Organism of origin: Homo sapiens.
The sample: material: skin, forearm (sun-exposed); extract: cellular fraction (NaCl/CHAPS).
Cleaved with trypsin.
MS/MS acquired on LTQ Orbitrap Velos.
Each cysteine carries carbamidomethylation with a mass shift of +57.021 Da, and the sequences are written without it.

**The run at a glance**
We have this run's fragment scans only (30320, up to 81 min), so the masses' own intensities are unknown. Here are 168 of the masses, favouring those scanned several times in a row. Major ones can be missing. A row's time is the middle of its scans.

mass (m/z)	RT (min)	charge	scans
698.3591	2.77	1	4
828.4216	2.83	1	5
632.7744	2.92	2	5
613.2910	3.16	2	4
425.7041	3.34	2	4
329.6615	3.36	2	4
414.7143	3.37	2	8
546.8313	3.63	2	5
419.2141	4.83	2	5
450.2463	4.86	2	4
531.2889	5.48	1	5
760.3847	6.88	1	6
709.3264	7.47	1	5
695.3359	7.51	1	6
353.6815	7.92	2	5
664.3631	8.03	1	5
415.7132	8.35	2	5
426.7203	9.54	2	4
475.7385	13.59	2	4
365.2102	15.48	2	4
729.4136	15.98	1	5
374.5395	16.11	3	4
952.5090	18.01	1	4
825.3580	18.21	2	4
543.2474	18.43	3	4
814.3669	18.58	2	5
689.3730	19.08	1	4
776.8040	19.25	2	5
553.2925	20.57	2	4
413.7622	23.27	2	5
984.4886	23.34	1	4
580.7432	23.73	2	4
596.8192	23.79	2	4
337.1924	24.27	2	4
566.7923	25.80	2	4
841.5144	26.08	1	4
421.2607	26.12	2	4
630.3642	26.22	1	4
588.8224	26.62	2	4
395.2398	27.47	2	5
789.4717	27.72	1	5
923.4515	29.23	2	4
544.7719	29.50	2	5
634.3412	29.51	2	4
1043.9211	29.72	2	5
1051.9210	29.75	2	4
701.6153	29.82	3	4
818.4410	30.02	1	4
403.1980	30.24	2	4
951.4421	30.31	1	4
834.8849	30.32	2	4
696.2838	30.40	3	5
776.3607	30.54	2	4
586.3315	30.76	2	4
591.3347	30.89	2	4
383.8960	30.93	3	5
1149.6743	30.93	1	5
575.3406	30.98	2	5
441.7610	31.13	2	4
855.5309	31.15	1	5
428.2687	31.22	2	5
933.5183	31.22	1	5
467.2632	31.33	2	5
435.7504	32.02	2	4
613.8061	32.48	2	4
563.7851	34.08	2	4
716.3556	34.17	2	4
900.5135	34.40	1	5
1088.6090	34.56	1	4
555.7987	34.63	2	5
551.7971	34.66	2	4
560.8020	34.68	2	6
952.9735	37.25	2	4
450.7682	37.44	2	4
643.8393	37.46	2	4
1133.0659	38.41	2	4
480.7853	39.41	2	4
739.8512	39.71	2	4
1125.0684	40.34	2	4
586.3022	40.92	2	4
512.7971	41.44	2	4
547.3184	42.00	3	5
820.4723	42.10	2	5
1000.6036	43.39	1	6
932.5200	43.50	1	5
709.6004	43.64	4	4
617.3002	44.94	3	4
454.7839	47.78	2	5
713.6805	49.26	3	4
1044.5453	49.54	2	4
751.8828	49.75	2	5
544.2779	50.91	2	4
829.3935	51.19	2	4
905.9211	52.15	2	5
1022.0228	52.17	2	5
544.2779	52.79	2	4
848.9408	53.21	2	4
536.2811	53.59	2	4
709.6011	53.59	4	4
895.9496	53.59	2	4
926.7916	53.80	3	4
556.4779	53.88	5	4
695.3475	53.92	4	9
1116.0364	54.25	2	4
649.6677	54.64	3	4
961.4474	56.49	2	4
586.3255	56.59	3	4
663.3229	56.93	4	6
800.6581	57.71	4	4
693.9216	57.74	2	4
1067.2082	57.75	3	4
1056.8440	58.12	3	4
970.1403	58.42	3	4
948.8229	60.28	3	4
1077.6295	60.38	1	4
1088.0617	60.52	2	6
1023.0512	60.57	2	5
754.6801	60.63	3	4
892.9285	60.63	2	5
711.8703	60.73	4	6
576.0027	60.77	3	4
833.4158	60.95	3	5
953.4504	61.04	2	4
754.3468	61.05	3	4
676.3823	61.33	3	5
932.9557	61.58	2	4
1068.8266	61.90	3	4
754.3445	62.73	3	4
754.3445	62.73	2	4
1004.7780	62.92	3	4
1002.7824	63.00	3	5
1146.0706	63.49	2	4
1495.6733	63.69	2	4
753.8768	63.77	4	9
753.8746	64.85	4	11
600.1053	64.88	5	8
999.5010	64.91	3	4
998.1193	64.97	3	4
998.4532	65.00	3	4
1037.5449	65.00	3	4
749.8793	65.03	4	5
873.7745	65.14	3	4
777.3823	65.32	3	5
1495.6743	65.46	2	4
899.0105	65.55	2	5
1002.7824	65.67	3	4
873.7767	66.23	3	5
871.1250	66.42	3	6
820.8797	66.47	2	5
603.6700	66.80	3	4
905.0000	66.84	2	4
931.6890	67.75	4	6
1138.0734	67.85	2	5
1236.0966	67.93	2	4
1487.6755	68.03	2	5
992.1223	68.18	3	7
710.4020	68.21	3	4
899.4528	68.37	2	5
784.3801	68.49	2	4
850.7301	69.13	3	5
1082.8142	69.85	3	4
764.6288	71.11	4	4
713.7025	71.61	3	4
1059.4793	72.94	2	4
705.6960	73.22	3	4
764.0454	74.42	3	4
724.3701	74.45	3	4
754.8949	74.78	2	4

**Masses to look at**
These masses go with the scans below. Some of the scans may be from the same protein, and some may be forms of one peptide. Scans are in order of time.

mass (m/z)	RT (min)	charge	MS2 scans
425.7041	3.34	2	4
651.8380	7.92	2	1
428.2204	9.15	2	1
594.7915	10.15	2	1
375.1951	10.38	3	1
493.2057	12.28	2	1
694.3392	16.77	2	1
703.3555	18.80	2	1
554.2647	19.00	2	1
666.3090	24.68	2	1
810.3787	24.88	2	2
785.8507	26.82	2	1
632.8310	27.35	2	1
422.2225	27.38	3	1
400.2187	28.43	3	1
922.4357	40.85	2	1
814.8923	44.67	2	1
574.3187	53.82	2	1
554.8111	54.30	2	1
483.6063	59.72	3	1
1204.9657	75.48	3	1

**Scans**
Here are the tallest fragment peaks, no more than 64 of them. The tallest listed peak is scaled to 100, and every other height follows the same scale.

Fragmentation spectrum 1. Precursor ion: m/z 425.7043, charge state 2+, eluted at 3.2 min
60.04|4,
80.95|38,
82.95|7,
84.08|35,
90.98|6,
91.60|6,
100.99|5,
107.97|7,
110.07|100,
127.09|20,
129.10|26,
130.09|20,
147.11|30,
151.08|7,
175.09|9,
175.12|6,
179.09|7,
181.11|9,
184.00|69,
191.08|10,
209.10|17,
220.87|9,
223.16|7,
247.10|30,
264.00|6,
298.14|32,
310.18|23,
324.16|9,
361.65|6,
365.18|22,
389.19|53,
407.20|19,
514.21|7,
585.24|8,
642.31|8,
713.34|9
Assigned peaks: -
Ranked matches: unidentified

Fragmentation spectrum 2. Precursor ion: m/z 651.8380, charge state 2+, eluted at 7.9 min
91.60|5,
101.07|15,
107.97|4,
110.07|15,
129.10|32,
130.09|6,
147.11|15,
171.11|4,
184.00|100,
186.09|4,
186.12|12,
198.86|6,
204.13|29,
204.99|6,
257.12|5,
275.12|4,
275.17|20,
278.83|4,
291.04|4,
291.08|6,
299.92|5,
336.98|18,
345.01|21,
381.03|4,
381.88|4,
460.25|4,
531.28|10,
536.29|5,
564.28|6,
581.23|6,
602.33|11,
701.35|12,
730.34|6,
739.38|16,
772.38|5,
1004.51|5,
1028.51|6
Assigned peaks:
129.10	y1-H2O+
204.13	y2+
275.17	y3+
739.38	y8+
110.07	Imm-H
147.11	y1+
101.07	Imm-Q
701.35	b7+
186.12	y2-H2O+
602.33	y7+
531.28	y6+
130.09	y1-NH3+
1028.51	b11+
564.28	b6+
1004.51	y11+
772.38	b8+
257.12	internal QGA
171.11	b2+
460.25	y5+
Ranked matches: {"LGQGAHHAAGQAGK": "confident, 99%"}

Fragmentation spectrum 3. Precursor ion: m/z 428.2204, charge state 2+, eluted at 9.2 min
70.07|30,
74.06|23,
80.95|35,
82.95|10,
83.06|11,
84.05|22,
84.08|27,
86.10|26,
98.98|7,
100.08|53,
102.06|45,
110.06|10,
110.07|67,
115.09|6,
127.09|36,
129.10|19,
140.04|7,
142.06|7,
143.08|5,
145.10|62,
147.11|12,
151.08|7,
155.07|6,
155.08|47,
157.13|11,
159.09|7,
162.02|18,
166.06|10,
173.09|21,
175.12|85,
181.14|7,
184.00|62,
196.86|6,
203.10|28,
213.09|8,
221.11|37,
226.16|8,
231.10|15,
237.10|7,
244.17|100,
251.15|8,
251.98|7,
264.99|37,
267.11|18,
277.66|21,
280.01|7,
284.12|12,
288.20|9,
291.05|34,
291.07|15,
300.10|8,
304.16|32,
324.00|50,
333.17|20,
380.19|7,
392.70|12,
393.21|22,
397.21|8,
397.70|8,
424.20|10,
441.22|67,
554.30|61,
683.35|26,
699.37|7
Assigned peaks: -
Ranked matches: no peptide assigned

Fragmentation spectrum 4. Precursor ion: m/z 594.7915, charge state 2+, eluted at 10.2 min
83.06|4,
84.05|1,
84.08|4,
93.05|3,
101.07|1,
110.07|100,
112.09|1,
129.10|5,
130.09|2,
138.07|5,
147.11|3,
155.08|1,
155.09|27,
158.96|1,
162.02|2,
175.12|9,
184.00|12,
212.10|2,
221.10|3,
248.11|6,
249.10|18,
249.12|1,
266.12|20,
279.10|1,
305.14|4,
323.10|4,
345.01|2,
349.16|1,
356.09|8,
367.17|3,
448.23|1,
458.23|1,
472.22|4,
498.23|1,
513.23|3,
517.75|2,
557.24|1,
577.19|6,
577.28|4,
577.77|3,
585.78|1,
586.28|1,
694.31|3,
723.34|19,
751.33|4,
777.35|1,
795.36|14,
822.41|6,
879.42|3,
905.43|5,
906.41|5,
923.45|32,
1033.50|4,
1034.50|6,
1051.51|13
Assigned peaks:
110.07	Imm-H
923.45	y9+
266.12	b2+
249.10	b2-NH3+
1051.51	y10+
248.11	b2-H2O+
1034.50	y10-NH3+
129.10	y1-H2O+
84.08	Imm-K-NH3
1033.50	y10-H2O+
513.23	b10-NH3++
147.11	y1+
517.75	y10-NH3++
130.09	y1-NH3+
84.05	Imm-Q-NH3
101.07	Imm-Q
586.28	parent-NH3++
585.78	parent-H2O++
Ranked matches: {"HQNGIFSNGSK": "fairly confident, 90%"}

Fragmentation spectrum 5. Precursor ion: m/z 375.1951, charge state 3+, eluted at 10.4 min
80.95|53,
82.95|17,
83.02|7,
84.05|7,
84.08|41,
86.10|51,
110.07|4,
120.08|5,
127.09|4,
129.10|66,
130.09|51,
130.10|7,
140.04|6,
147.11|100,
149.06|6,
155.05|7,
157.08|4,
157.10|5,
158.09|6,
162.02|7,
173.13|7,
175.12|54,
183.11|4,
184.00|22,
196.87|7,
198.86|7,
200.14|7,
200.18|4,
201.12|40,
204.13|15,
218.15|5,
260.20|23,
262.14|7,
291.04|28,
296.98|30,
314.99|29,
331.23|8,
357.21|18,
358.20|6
Assigned peaks: -
Ranked matches: no reliable match

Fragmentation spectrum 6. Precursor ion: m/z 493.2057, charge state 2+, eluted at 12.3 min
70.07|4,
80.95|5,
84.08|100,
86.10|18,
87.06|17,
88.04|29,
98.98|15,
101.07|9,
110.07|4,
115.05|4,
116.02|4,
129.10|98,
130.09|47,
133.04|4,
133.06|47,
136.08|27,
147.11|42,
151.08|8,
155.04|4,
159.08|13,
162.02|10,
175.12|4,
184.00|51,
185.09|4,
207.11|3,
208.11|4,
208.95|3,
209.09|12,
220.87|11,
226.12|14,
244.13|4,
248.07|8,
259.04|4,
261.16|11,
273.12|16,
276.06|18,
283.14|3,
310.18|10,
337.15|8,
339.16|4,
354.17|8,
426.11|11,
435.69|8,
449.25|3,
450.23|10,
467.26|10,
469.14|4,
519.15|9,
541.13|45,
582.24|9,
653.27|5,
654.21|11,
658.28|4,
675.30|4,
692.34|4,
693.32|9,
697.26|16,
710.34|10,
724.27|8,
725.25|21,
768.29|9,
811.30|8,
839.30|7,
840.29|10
Assigned peaks:
84.08	Imm-K-NH3
129.10	y1-H2O+
130.09	y1-NH3+
541.13	b4+
147.11	y1+
88.04	a1+
725.25	b6+
276.06	b2+
86.10	Imm-L/I
87.06	Imm-N
697.26	a6+
426.11	internal CQD[+21.9819]
654.21	b5+
261.16	y2+
710.34	y6+
101.07	Imm-Q
693.32	y6-NH3+
435.69	y7++
248.07	a2+
811.30	a7+
839.30	b7+
692.34	y6-H2O+
244.13	y2-NH3+
133.04	Imm-C(cam)
Ranked matches: {"DCQDIANK + a sodium ion in place of a proton (+21.982 Da) (site open)": "fairly confident, 90%"}

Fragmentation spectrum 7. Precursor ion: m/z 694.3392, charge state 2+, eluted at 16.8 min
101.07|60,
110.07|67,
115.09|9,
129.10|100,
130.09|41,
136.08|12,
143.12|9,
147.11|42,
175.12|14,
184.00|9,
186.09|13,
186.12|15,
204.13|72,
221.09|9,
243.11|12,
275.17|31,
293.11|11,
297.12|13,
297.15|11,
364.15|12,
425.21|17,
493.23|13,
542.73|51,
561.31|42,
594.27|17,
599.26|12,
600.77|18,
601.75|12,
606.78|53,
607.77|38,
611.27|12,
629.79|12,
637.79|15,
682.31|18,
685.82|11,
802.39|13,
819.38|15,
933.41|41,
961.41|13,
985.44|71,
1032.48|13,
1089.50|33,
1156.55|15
Assigned peaks:
129.10	y1-H2O+
204.13	y2+
985.44	b10+
110.07	Imm-H
101.07	Imm-Q
147.11	y1+
933.41	y9+
130.09	y1-NH3+
1089.50	y11+
275.17	y3+
682.31	y7+
600.77	y12-NH3++
186.12	y2-H2O+
637.79	y13++
819.38	y8+
493.23	b10++
186.09	internal GQ
1032.48	y10+
243.11	internal GQG
611.27	y6+
685.82	parent-NH3++
143.12	a2+
Ranked matches: {"LGQGVNHAADQAGK + a sodium ion in place of a proton (+21.982 Da) (site open)": "fairly confident, 90%"}

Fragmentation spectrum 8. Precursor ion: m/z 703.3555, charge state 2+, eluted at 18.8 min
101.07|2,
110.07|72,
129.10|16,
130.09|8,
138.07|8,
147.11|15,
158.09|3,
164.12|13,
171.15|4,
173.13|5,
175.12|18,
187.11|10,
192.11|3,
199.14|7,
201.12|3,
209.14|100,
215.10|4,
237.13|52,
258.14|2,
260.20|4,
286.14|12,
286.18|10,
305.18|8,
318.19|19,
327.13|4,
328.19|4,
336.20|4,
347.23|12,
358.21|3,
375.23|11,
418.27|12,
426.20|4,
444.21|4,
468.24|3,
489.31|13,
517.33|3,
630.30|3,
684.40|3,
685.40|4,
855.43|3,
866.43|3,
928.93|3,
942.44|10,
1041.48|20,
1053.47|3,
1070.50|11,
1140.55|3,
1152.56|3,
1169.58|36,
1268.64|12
Assigned peaks:
209.14	a2+
110.07	Imm-H
237.13	b2+
1169.58	y10+
318.19	b3-H2O+
129.10	y1-H2O+
147.11	y1+
1268.64	y11+
1070.50	y9+
942.44	y8+
130.09	y1-NH3+
199.14	internal VV
173.13	internal SI-CO
426.20	y3+
336.20	b3+
171.15	internal VV-CO
1152.56	y10-NH3+
630.30	b11++
1053.47	y9-NH3+
855.43	y7+
201.12	internal SI
101.07	Imm-Q
Ranked matches: {"HVVQSISTQQEK + a sodium ion in place of a proton (+21.982 Da) (site open)": "fairly confident, 90%"}

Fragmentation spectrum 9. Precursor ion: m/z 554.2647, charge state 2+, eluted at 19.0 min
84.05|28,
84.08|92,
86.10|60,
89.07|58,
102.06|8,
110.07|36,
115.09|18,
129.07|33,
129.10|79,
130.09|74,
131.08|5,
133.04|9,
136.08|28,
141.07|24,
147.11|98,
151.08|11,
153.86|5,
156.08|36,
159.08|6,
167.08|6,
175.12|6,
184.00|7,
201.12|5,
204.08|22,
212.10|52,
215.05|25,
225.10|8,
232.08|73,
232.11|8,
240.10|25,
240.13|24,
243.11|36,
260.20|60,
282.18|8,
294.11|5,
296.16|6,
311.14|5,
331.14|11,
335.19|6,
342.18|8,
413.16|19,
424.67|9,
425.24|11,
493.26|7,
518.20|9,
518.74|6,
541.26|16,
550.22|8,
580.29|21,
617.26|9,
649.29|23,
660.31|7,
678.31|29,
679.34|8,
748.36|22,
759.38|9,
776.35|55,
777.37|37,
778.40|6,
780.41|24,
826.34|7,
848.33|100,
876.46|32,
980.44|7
Assigned peaks:
848.33	b8+
147.11	y1+
84.08	Imm-K-NH3
129.10	y1-H2O+
130.09	y1-NH3+
232.08	b2+
260.20	y2+
86.10	Imm-L/I
777.37	y7+
110.07	Imm-H
876.46	y8+
678.31	y6+
204.08	a2+
541.26	y5+
331.14	b3+
759.38	y7-H2O+
133.04	Imm-C(cam)
424.67	b8++
660.31	y6-H2O+
518.74	y9++
Ranked matches: {"ACVVHGSDLK plus a sodium ion in place of a proton (+21.982 Da), site not determined": "fairly confident, 90%"}

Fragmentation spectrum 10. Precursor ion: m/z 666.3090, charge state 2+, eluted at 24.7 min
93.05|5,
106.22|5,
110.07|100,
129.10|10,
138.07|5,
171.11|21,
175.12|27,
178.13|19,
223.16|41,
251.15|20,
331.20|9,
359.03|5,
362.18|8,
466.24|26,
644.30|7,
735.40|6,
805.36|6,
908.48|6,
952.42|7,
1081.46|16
Assigned peaks:
110.07	Imm-H
223.16	a2+
175.12	y1+
466.24	y3+
251.15	b2+
1081.46	y8+
362.18	b3-H2O+
952.42	y7+
805.36	y6+
Ranked matches: {"HLEFSHDQYR": "confident, 99%"}

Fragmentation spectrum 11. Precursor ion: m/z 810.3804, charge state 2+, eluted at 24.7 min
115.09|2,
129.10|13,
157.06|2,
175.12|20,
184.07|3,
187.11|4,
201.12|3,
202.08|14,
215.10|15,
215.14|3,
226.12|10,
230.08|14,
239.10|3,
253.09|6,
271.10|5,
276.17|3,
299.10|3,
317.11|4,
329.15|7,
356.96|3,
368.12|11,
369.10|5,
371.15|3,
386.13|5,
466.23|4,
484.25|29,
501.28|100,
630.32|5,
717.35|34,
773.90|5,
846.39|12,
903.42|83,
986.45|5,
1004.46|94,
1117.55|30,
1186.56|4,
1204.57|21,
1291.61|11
Assigned peaks:
501.28	y4+
1004.46	y9+
903.42	b9+
717.35	b7+
1117.55	y10+
484.25	y4-NH3+
1204.57	y11+
175.12	y1+
215.10	b2+
230.08	internal DN
202.08	internal NS
846.39	y7+
1291.61	y12+
226.12	internal PQ
329.15	b3+
630.32	y5+
986.45	y9-H2O+
1186.56	y11-H2O+
317.11	internal DNS
187.11	a2+
299.10	internal DNS-H2O
276.17	y2+
201.12	internal SL
215.14	internal LT
184.07	internal NS-H2O
Ranked matches: {"VDNSSLTGESEPQTR": "confident, 99%"}

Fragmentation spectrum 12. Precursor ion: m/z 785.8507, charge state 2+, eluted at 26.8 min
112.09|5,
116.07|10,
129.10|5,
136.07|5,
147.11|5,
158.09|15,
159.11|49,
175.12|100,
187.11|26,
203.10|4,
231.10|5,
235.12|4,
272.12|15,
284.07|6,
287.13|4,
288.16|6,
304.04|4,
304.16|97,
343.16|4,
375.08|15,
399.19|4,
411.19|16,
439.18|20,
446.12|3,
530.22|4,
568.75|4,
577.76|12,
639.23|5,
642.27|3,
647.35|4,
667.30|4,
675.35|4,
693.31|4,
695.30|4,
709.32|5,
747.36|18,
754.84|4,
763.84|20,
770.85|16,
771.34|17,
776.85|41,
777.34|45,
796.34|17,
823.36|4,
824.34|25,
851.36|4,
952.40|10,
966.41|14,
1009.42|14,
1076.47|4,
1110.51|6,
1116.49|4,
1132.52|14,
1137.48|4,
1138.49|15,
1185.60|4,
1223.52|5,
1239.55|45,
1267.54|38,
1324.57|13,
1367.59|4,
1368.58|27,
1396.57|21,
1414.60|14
Assigned peaks:
175.12	y1+
304.16	y2+
159.11	a2+
1239.55	a12+
777.34	parent-NH3++
776.85	parent-H2O++
1267.54	b12+
1368.58	a13+
187.11	b2+
824.34	b8+
1396.57	b13+
439.18	b4+
747.36	y6+
796.34	a8+
411.19	a4+
158.09	y1-NH3+
1138.49	b11+
1132.52	y10+
288.16	b3+
112.09	Imm-R-NH3
530.22	y4-NH3+
695.30	b7+
287.13	y2-NH3+
642.27	y11++
Ranked matches: {"SVTEQGAELSNEER with a sodium ion in place of a proton (+21.982 Da) (unlocalised)": "fairly confident, 90%"}

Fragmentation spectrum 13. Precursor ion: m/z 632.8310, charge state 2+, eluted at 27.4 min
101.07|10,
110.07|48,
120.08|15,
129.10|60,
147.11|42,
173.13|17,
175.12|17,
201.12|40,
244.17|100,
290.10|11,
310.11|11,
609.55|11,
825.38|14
Assigned peaks:
244.17	y2+
129.10	y1-H2O+
110.07	Imm-H
147.11	y1+
201.12	b2+
173.13	a2+
825.38	b8+
310.11	internal DGH
290.10	internal SSD
Ranked matches: {"ISSDLDGHPVPK": "fairly confident, 90%"}

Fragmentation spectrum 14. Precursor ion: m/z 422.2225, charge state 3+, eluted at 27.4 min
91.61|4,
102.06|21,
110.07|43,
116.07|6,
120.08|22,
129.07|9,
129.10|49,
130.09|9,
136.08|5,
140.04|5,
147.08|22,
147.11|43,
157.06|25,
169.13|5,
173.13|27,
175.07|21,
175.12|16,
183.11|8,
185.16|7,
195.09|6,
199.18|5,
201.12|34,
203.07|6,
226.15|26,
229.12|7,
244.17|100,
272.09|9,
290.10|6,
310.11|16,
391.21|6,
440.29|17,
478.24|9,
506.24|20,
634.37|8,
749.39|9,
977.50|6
Same neutral mass as scan 13, at another charge and at about the same time. The peaks in common include scan 13's b2+, y1+ and y2+.
Assigned peaks:
244.17	y2+
129.10	y1-H2O+
147.11	y1+
110.07	Imm-H
201.12	b2+
173.13	a2+
226.15	y2-H2O+
157.06	internal SS-H2O
147.08	internal SS-CO
175.07	internal SS
440.29	y4+
310.11	internal DGH
272.09	internal SSD-H2O
749.39	y7+
130.09	y1-NH3+
634.37	y6+
183.11	b2-H2O+
229.12	internal DL
290.10	internal SSD
195.09	internal GH
391.21	internal GHPV
203.07	internal SD
977.50	y9+
Ranked matches: {"ISSDLDGHPVPK": "confident, 99%"}

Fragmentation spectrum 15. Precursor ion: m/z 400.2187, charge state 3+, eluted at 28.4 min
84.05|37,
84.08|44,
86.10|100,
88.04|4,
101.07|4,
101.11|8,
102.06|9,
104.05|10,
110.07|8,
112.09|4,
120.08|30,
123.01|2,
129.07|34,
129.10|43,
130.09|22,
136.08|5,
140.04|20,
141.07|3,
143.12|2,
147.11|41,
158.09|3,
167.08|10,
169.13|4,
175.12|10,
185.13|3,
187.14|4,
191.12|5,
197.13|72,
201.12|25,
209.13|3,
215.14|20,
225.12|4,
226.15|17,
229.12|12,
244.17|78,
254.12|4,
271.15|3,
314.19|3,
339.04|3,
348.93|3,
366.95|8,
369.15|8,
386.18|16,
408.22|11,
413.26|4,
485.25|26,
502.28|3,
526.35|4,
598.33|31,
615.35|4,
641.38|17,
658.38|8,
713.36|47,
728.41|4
Assigned peaks: -
Ranked matches: unassigned

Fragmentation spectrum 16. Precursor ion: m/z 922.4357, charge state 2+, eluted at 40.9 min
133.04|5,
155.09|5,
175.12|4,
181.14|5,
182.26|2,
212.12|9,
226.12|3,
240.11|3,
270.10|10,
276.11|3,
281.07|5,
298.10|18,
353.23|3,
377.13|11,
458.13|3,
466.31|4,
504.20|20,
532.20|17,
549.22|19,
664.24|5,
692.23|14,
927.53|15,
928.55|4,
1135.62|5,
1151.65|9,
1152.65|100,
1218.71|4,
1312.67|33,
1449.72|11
Assigned peaks:
1152.65	y10+
1312.67	y11+
504.20	a4+
298.10	internal CH
532.20	b4+
927.53	y8+
692.23	b5+
1449.72	y12+
377.13	b3-H2O+
270.10	internal CH-CO
664.24	a5+
181.14	y1+
1135.62	y10-NH3+
133.04	Imm-C(cam)
466.31	y4+
353.23	y3+
226.12	internal PQ
Ranked matches: {"FSCHCPQGYQLLATR[+6.0201]": "confident, 99%"}

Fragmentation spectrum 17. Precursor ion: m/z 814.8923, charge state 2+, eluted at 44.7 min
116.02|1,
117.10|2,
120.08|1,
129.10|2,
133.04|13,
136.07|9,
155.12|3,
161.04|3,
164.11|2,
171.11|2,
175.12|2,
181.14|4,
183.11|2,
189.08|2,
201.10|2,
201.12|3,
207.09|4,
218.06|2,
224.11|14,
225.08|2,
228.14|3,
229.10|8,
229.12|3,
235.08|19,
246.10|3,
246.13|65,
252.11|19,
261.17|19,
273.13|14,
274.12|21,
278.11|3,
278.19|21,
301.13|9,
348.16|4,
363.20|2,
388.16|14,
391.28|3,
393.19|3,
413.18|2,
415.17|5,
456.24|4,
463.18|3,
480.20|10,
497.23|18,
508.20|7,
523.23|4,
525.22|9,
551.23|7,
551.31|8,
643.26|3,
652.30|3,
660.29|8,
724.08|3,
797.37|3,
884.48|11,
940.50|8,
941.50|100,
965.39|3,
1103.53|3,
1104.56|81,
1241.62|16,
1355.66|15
Assigned peaks:
941.50	y8+
1104.56	y9+
246.13	a2+
278.19	y2+
274.12	b2+
252.11	internal NH
261.17	y2-NH3+
497.23	a4+
1241.62	y10+
1355.66	y11+
224.11	internal NH-CO
273.13	internal HY-CO
388.16	b3+
133.04	a1+
884.48	y7+
301.13	internal HY
525.22	b4+
136.07	Imm-Y
551.31	y4+
508.20	b4-NH3+
415.17	internal NHY
181.14	y1+
965.39	b8+
391.28	y3+
228.14	internal IN
278.11	internal YGG
164.11	y1-NH3+
Ranked matches: {"CINHYGGYLCLPR[+6.0201]": "confident, 99%"}

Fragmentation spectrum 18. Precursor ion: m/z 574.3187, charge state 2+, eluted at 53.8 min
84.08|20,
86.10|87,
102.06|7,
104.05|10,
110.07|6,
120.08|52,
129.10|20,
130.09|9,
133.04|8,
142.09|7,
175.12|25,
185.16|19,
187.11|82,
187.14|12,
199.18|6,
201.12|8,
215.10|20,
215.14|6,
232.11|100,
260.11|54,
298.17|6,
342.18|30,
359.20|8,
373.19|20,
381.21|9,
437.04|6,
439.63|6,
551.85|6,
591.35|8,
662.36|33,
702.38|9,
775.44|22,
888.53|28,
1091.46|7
Assigned peaks:
232.11	a2+
86.10	Imm-L/I
260.11	b2+
120.08	Imm-F
662.36	y6+
342.18	y3-NH3+
888.53	y8+
175.12	y1+
775.44	y7+
373.19	b3+
133.04	a1+
359.20	y3+
Ranked matches: {"CVLIFGVPSR": "confident, 99%"}

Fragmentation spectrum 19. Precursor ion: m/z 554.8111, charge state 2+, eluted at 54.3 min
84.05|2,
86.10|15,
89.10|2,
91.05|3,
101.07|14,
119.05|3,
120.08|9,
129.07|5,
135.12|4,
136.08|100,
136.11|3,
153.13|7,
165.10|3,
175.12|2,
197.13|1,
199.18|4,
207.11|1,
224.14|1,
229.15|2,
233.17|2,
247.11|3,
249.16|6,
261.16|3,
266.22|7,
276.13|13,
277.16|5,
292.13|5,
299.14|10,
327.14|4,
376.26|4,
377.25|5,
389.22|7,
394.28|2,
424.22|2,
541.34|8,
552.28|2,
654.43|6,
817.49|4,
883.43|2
Assigned peaks:
136.08	Imm-Y
86.10	Imm-L/I
101.07	Imm-Q
120.08	Imm-F
389.22	internal FLQ
266.22	y2+
153.13	y1+
654.43	y5+
292.13	b2+
377.25	y3-NH3+
135.12	y1-H2O+
376.26	y3-H2O+
817.49	y6+
136.11	y1-NH3+
261.16	internal FL
394.28	y3+
84.05	Imm-Q-NH3
233.17	internal FL-CO
424.22	internal YFL
552.28	internal QYFL
Ranked matches: {"YQYFLQIK[+6.0201]": "confident, 98%"}

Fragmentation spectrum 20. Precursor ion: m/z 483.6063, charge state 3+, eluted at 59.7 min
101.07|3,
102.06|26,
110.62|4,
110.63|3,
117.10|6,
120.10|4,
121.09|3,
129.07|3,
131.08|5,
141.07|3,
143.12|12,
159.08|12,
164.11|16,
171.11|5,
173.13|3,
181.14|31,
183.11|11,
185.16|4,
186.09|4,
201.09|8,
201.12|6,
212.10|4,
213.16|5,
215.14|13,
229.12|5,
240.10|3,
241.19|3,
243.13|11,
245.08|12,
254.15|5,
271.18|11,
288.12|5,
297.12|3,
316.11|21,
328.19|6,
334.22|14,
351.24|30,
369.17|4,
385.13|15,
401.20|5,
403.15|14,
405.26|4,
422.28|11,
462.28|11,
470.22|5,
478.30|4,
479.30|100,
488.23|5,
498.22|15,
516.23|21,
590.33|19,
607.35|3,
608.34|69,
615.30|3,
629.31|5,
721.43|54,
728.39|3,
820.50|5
Assigned peaks:
479.30	y5+
608.34	y6+
721.43	y7+
181.14	y1+
351.24	y3+
102.06	Imm-E
516.23	b5+
316.11	internal AED
590.33	y6-H2O+
164.11	y1-NH3+
498.22	b5-H2O+
403.15	internal SAED
334.22	y3-NH3+
215.14	internal LE-CO
245.08	internal ED
159.08	internal SA
143.12	internal GL-CO
183.11	b2-H2O+
422.28	y4+
243.13	internal LE
462.28	y5-NH3+
201.09	internal AE
201.12	b2+
328.19	internal DLV
401.20	b4+
171.11	internal GL
229.12	internal DL
629.31	b6+
820.50	y8+
488.23	a5+
131.08	internal SA-CO
254.15	b3-H2O+
288.12	internal SAE
213.16	internal LV
186.09	internal GAG
185.16	internal LV-CO
405.26	y4-NH3+
101.07	internal GA-CO
129.07	internal GA
728.39	b7+
141.07	internal SA-H2O
173.13	a2+
Ranked matches: {"LSAEDLVLEGAGLR[+6.0201]": "confident, 99%"}

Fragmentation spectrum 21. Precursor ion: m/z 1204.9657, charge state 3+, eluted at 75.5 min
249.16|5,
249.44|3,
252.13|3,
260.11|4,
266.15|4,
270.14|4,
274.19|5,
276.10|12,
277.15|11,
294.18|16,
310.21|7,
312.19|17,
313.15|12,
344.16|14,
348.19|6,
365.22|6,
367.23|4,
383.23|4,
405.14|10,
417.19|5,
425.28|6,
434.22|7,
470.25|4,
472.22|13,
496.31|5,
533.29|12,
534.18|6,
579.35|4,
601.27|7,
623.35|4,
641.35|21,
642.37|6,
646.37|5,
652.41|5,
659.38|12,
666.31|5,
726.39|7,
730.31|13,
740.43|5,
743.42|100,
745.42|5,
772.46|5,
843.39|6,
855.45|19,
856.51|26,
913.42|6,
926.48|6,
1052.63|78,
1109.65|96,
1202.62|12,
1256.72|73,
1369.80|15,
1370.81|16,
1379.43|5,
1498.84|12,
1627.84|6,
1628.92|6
Assigned peaks:
743.42	y6+
1109.65	y10+
1052.63	y9+
1256.72	y11+
856.51	y7+
312.19	internal PTI
1370.81	y12+ iso1
294.18	internal PTI-H2O
1369.80	y12+
344.16	internal PVM[+15.9949]
472.22	internal PVM[+15.9949]Q
730.31	internal PVM[+15.9949]QEE
1202.62	b11+
659.38	b6+
1498.84	y13+
533.29	y4+
313.15	internal PQS
276.10	internal M[+15.9949]Q
277.15	b2+
405.14	internal M[+15.9949]QE
601.27	internal PVM[+15.9949]QE
310.21	internal PVL
726.39	y6-NH3+
434.22	y3+
425.28	internal PTIL
534.18	internal M[+15.9949]QEE
348.19	b3+
249.16	a2+
274.19	y2+
417.19	y3-NH3+
646.37	y5+
772.46	b7+
367.23	internal GPVL
270.14	internal APT
260.11	internal VC
383.23	internal IAPT
252.13	internal APT-H2O
Ranked matches: {"YIAPTILTDVDPQSPVM[+15.9949]QEEIFGPVLPIVCVR": "confident, 99%"}

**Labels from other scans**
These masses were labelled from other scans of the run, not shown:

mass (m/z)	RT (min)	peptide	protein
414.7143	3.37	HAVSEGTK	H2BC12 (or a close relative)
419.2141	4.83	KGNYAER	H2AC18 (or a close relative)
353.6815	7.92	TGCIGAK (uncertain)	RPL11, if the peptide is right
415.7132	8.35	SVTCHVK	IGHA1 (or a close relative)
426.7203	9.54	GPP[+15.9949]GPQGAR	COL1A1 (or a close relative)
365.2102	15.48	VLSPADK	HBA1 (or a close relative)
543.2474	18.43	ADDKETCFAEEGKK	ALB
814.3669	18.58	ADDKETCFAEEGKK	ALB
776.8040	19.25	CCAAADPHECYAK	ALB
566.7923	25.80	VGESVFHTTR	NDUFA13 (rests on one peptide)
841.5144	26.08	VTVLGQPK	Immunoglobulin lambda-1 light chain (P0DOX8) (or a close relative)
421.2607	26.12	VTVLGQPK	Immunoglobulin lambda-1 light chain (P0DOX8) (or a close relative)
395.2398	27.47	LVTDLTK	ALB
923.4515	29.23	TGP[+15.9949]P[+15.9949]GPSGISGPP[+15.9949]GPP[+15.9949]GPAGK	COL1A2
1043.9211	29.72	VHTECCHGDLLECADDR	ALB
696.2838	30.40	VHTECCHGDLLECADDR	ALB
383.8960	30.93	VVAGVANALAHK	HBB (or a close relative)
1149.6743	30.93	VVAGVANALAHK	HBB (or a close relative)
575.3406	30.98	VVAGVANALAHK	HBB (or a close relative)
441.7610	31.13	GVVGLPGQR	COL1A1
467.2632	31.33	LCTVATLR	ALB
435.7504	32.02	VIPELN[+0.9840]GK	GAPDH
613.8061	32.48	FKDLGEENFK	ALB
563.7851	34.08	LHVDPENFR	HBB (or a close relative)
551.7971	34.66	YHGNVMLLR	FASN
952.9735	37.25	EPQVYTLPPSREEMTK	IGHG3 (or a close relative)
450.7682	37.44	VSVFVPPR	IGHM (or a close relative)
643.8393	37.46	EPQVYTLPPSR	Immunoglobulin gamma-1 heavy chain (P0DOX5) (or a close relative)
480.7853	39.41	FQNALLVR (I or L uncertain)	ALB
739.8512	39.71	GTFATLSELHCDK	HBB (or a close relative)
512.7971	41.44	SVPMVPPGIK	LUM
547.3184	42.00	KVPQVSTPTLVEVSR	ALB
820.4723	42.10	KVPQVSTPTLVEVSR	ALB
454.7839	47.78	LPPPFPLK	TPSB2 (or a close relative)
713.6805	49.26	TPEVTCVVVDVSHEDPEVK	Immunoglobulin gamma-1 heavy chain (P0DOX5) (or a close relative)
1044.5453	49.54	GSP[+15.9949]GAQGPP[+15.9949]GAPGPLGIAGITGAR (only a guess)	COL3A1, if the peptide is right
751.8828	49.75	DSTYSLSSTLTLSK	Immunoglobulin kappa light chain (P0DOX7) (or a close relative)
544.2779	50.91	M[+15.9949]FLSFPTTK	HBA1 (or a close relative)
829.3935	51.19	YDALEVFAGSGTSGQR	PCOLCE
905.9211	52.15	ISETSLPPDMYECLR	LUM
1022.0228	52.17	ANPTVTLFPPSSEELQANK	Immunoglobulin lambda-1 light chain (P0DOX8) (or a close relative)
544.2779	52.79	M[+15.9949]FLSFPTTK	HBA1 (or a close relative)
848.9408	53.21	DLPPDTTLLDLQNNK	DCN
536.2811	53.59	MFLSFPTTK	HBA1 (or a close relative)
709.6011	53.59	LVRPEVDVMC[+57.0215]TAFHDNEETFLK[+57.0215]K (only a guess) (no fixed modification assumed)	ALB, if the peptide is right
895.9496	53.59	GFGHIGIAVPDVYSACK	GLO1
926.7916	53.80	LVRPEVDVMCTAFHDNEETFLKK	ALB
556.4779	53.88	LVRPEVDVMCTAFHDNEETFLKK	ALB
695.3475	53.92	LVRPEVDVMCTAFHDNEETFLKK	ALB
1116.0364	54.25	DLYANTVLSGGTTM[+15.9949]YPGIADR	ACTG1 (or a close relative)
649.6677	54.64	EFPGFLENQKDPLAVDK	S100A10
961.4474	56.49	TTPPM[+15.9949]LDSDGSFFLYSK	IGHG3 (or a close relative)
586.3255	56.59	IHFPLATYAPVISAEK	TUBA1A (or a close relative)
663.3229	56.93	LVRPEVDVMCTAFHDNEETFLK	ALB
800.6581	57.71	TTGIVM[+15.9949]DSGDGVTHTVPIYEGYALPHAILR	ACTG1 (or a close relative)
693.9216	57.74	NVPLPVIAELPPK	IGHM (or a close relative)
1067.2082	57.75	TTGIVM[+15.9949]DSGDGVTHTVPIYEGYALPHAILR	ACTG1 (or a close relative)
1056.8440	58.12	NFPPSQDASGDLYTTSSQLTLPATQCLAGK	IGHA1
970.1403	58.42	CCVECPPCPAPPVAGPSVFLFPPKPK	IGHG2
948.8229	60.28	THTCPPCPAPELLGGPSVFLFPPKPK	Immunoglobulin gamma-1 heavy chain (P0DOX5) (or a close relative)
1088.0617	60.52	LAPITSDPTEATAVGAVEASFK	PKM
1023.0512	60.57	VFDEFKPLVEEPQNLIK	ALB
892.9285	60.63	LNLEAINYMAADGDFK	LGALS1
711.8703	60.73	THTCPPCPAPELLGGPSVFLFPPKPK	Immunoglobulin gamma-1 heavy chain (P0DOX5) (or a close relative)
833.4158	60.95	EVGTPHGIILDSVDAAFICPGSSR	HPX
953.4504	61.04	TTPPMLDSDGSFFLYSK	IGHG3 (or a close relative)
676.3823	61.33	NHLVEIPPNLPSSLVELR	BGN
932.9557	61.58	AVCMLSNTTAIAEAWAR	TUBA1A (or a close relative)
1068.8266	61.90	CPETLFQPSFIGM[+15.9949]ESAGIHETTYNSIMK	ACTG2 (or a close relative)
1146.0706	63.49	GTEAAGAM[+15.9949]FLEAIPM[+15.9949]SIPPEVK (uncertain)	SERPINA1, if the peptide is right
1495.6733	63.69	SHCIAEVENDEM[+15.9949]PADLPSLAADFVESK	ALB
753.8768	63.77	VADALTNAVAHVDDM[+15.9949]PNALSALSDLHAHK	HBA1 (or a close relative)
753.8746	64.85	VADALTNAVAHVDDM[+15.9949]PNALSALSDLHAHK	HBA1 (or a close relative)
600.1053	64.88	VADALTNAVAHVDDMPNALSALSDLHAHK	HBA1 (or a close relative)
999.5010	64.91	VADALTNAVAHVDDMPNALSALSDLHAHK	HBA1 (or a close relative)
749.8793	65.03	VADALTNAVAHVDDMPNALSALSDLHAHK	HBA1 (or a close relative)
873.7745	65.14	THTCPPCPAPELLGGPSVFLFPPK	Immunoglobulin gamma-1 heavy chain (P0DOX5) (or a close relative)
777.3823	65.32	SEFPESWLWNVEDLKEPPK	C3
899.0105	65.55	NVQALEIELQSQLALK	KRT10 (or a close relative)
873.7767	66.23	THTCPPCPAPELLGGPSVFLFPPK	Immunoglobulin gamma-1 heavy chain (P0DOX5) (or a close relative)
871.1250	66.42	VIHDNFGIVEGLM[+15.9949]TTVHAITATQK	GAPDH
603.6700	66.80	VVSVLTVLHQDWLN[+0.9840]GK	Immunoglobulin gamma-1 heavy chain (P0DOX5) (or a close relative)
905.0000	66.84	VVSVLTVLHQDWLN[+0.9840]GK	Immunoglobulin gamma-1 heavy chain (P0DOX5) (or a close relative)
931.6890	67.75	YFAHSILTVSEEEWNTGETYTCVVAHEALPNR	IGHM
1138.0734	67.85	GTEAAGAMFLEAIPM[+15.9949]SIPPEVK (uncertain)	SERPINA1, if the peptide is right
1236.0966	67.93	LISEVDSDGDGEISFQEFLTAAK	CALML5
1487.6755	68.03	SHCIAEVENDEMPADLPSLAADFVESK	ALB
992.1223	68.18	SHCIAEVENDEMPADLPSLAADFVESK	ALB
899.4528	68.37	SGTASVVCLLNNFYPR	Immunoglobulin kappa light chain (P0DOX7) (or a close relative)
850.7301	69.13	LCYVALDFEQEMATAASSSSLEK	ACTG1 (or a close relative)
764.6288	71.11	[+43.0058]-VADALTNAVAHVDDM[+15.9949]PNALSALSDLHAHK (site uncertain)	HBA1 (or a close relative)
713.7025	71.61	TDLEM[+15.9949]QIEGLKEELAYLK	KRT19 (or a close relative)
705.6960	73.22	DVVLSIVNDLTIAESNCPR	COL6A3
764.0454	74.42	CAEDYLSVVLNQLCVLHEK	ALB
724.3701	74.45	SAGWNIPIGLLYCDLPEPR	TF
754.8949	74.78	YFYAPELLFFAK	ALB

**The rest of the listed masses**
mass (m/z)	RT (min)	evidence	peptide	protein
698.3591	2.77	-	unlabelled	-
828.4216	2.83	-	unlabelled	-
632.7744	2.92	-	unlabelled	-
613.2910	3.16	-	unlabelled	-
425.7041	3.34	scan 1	unlabelled	-
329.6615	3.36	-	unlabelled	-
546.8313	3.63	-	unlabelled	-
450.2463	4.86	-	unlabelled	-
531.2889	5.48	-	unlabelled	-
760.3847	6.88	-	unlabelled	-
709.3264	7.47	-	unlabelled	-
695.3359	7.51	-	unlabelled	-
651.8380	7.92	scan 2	LGQGAHHAAGQAGK	SBSN
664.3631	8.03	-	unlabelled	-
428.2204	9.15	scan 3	unlabelled	-
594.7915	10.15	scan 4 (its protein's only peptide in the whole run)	HQNGIFSNGSK	ADAMTSL1 (rests on one peptide)
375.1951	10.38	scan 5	unlabelled	-
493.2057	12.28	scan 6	DCQDIANK, carrying a sodium ion in place of a proton (+21.982 Da) at an undetermined site	FGG
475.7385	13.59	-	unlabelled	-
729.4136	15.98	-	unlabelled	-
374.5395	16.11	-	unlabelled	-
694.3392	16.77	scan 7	LGQGVNHAADQAGK + a sodium ion in place of a proton (+21.982 Da) (site open)	SBSN
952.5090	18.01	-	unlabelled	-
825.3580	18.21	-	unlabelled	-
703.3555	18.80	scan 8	HVVQSISTQQEK plus a sodium ion in place of a proton (+21.982 Da), site not determined	ATP5PB
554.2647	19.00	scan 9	ACVVHGSDLK, carrying a sodium ion in place of a proton (+21.982 Da) at an undetermined site	ATP1A1 (or a close relative)
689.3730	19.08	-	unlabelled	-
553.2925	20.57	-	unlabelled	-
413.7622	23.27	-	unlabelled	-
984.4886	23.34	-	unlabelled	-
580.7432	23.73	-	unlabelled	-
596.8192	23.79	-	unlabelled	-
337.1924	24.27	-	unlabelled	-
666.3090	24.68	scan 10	HLEFSHDQYR	NANS
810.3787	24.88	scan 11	VDNSSLTGESEPQTR	ATP1A1 (or a close relative)
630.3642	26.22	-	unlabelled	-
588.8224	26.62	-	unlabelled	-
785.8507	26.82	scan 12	SVTEQGAELSNEER, carrying a sodium ion in place of a proton (+21.982 Da) at an undetermined site	YWHAZ
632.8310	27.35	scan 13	ISSDLDGHPVPK	TKT
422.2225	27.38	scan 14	ISSDLDGHPVPK	TKT
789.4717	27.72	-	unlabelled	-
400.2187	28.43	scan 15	unlabelled	-
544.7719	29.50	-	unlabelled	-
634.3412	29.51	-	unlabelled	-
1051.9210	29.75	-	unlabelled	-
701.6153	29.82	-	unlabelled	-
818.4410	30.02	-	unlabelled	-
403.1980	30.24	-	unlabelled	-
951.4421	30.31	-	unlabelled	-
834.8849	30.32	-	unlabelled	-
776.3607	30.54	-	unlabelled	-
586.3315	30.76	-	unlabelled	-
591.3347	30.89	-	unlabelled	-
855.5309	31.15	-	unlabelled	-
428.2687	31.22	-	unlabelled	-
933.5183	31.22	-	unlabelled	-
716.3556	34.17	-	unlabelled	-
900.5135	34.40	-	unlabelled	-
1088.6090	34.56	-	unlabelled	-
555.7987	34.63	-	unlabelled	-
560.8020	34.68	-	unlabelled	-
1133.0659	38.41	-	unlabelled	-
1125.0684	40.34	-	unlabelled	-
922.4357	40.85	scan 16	FSCHCPQGYQLLATR[+6.0201]	EFEMP2
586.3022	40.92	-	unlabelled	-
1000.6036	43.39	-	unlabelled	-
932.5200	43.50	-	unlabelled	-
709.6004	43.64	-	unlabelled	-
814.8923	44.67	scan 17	CINHYGGYLCLPR[+6.0201]	EFEMP2
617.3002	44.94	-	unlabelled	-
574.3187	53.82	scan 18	CVLIFGVPSR	ALAD
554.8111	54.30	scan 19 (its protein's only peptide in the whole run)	YQYFLQIK[+6.0201]	PTPN4 (rests on one peptide)
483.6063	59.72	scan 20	LSAEDLVLEGAGLR[+6.0201]	LAMC1
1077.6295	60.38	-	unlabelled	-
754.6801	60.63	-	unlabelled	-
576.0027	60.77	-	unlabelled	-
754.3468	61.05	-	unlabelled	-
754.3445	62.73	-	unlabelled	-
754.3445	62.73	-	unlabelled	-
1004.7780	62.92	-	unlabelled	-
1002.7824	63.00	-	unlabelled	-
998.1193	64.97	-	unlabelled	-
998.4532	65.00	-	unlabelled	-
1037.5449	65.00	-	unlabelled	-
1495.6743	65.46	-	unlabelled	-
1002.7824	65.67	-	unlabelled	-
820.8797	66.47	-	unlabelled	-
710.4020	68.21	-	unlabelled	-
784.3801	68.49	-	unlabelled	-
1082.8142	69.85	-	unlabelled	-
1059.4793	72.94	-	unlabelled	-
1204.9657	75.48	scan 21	YIAPTILTDVDPQSPVM[+15.9949]QEEIFGPVLPIVCVR	ALDH3A1

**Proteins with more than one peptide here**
- Scans 2 and 7: 2 peptides of Suprabasin (SBSN, Q6UWP8). These scans cover residues 494-507 and 512-525 of its 590 residues.
- Scans 9 and 11: 2 peptides of Sodium/potassium-transporting ATPase subunit alpha-1 (ATP1A1, P05023). These scans cover residues 213-227 and 662-671 of its 1023 residues. Each could also come from a close relative.
- Scans 16 and 17: 2 peptides of EGF-containing fibulin-like extracellular matrix protein 2 (EFEMP2, O95967). These scans cover residues 71-83 and 265-279 of its 443 residues.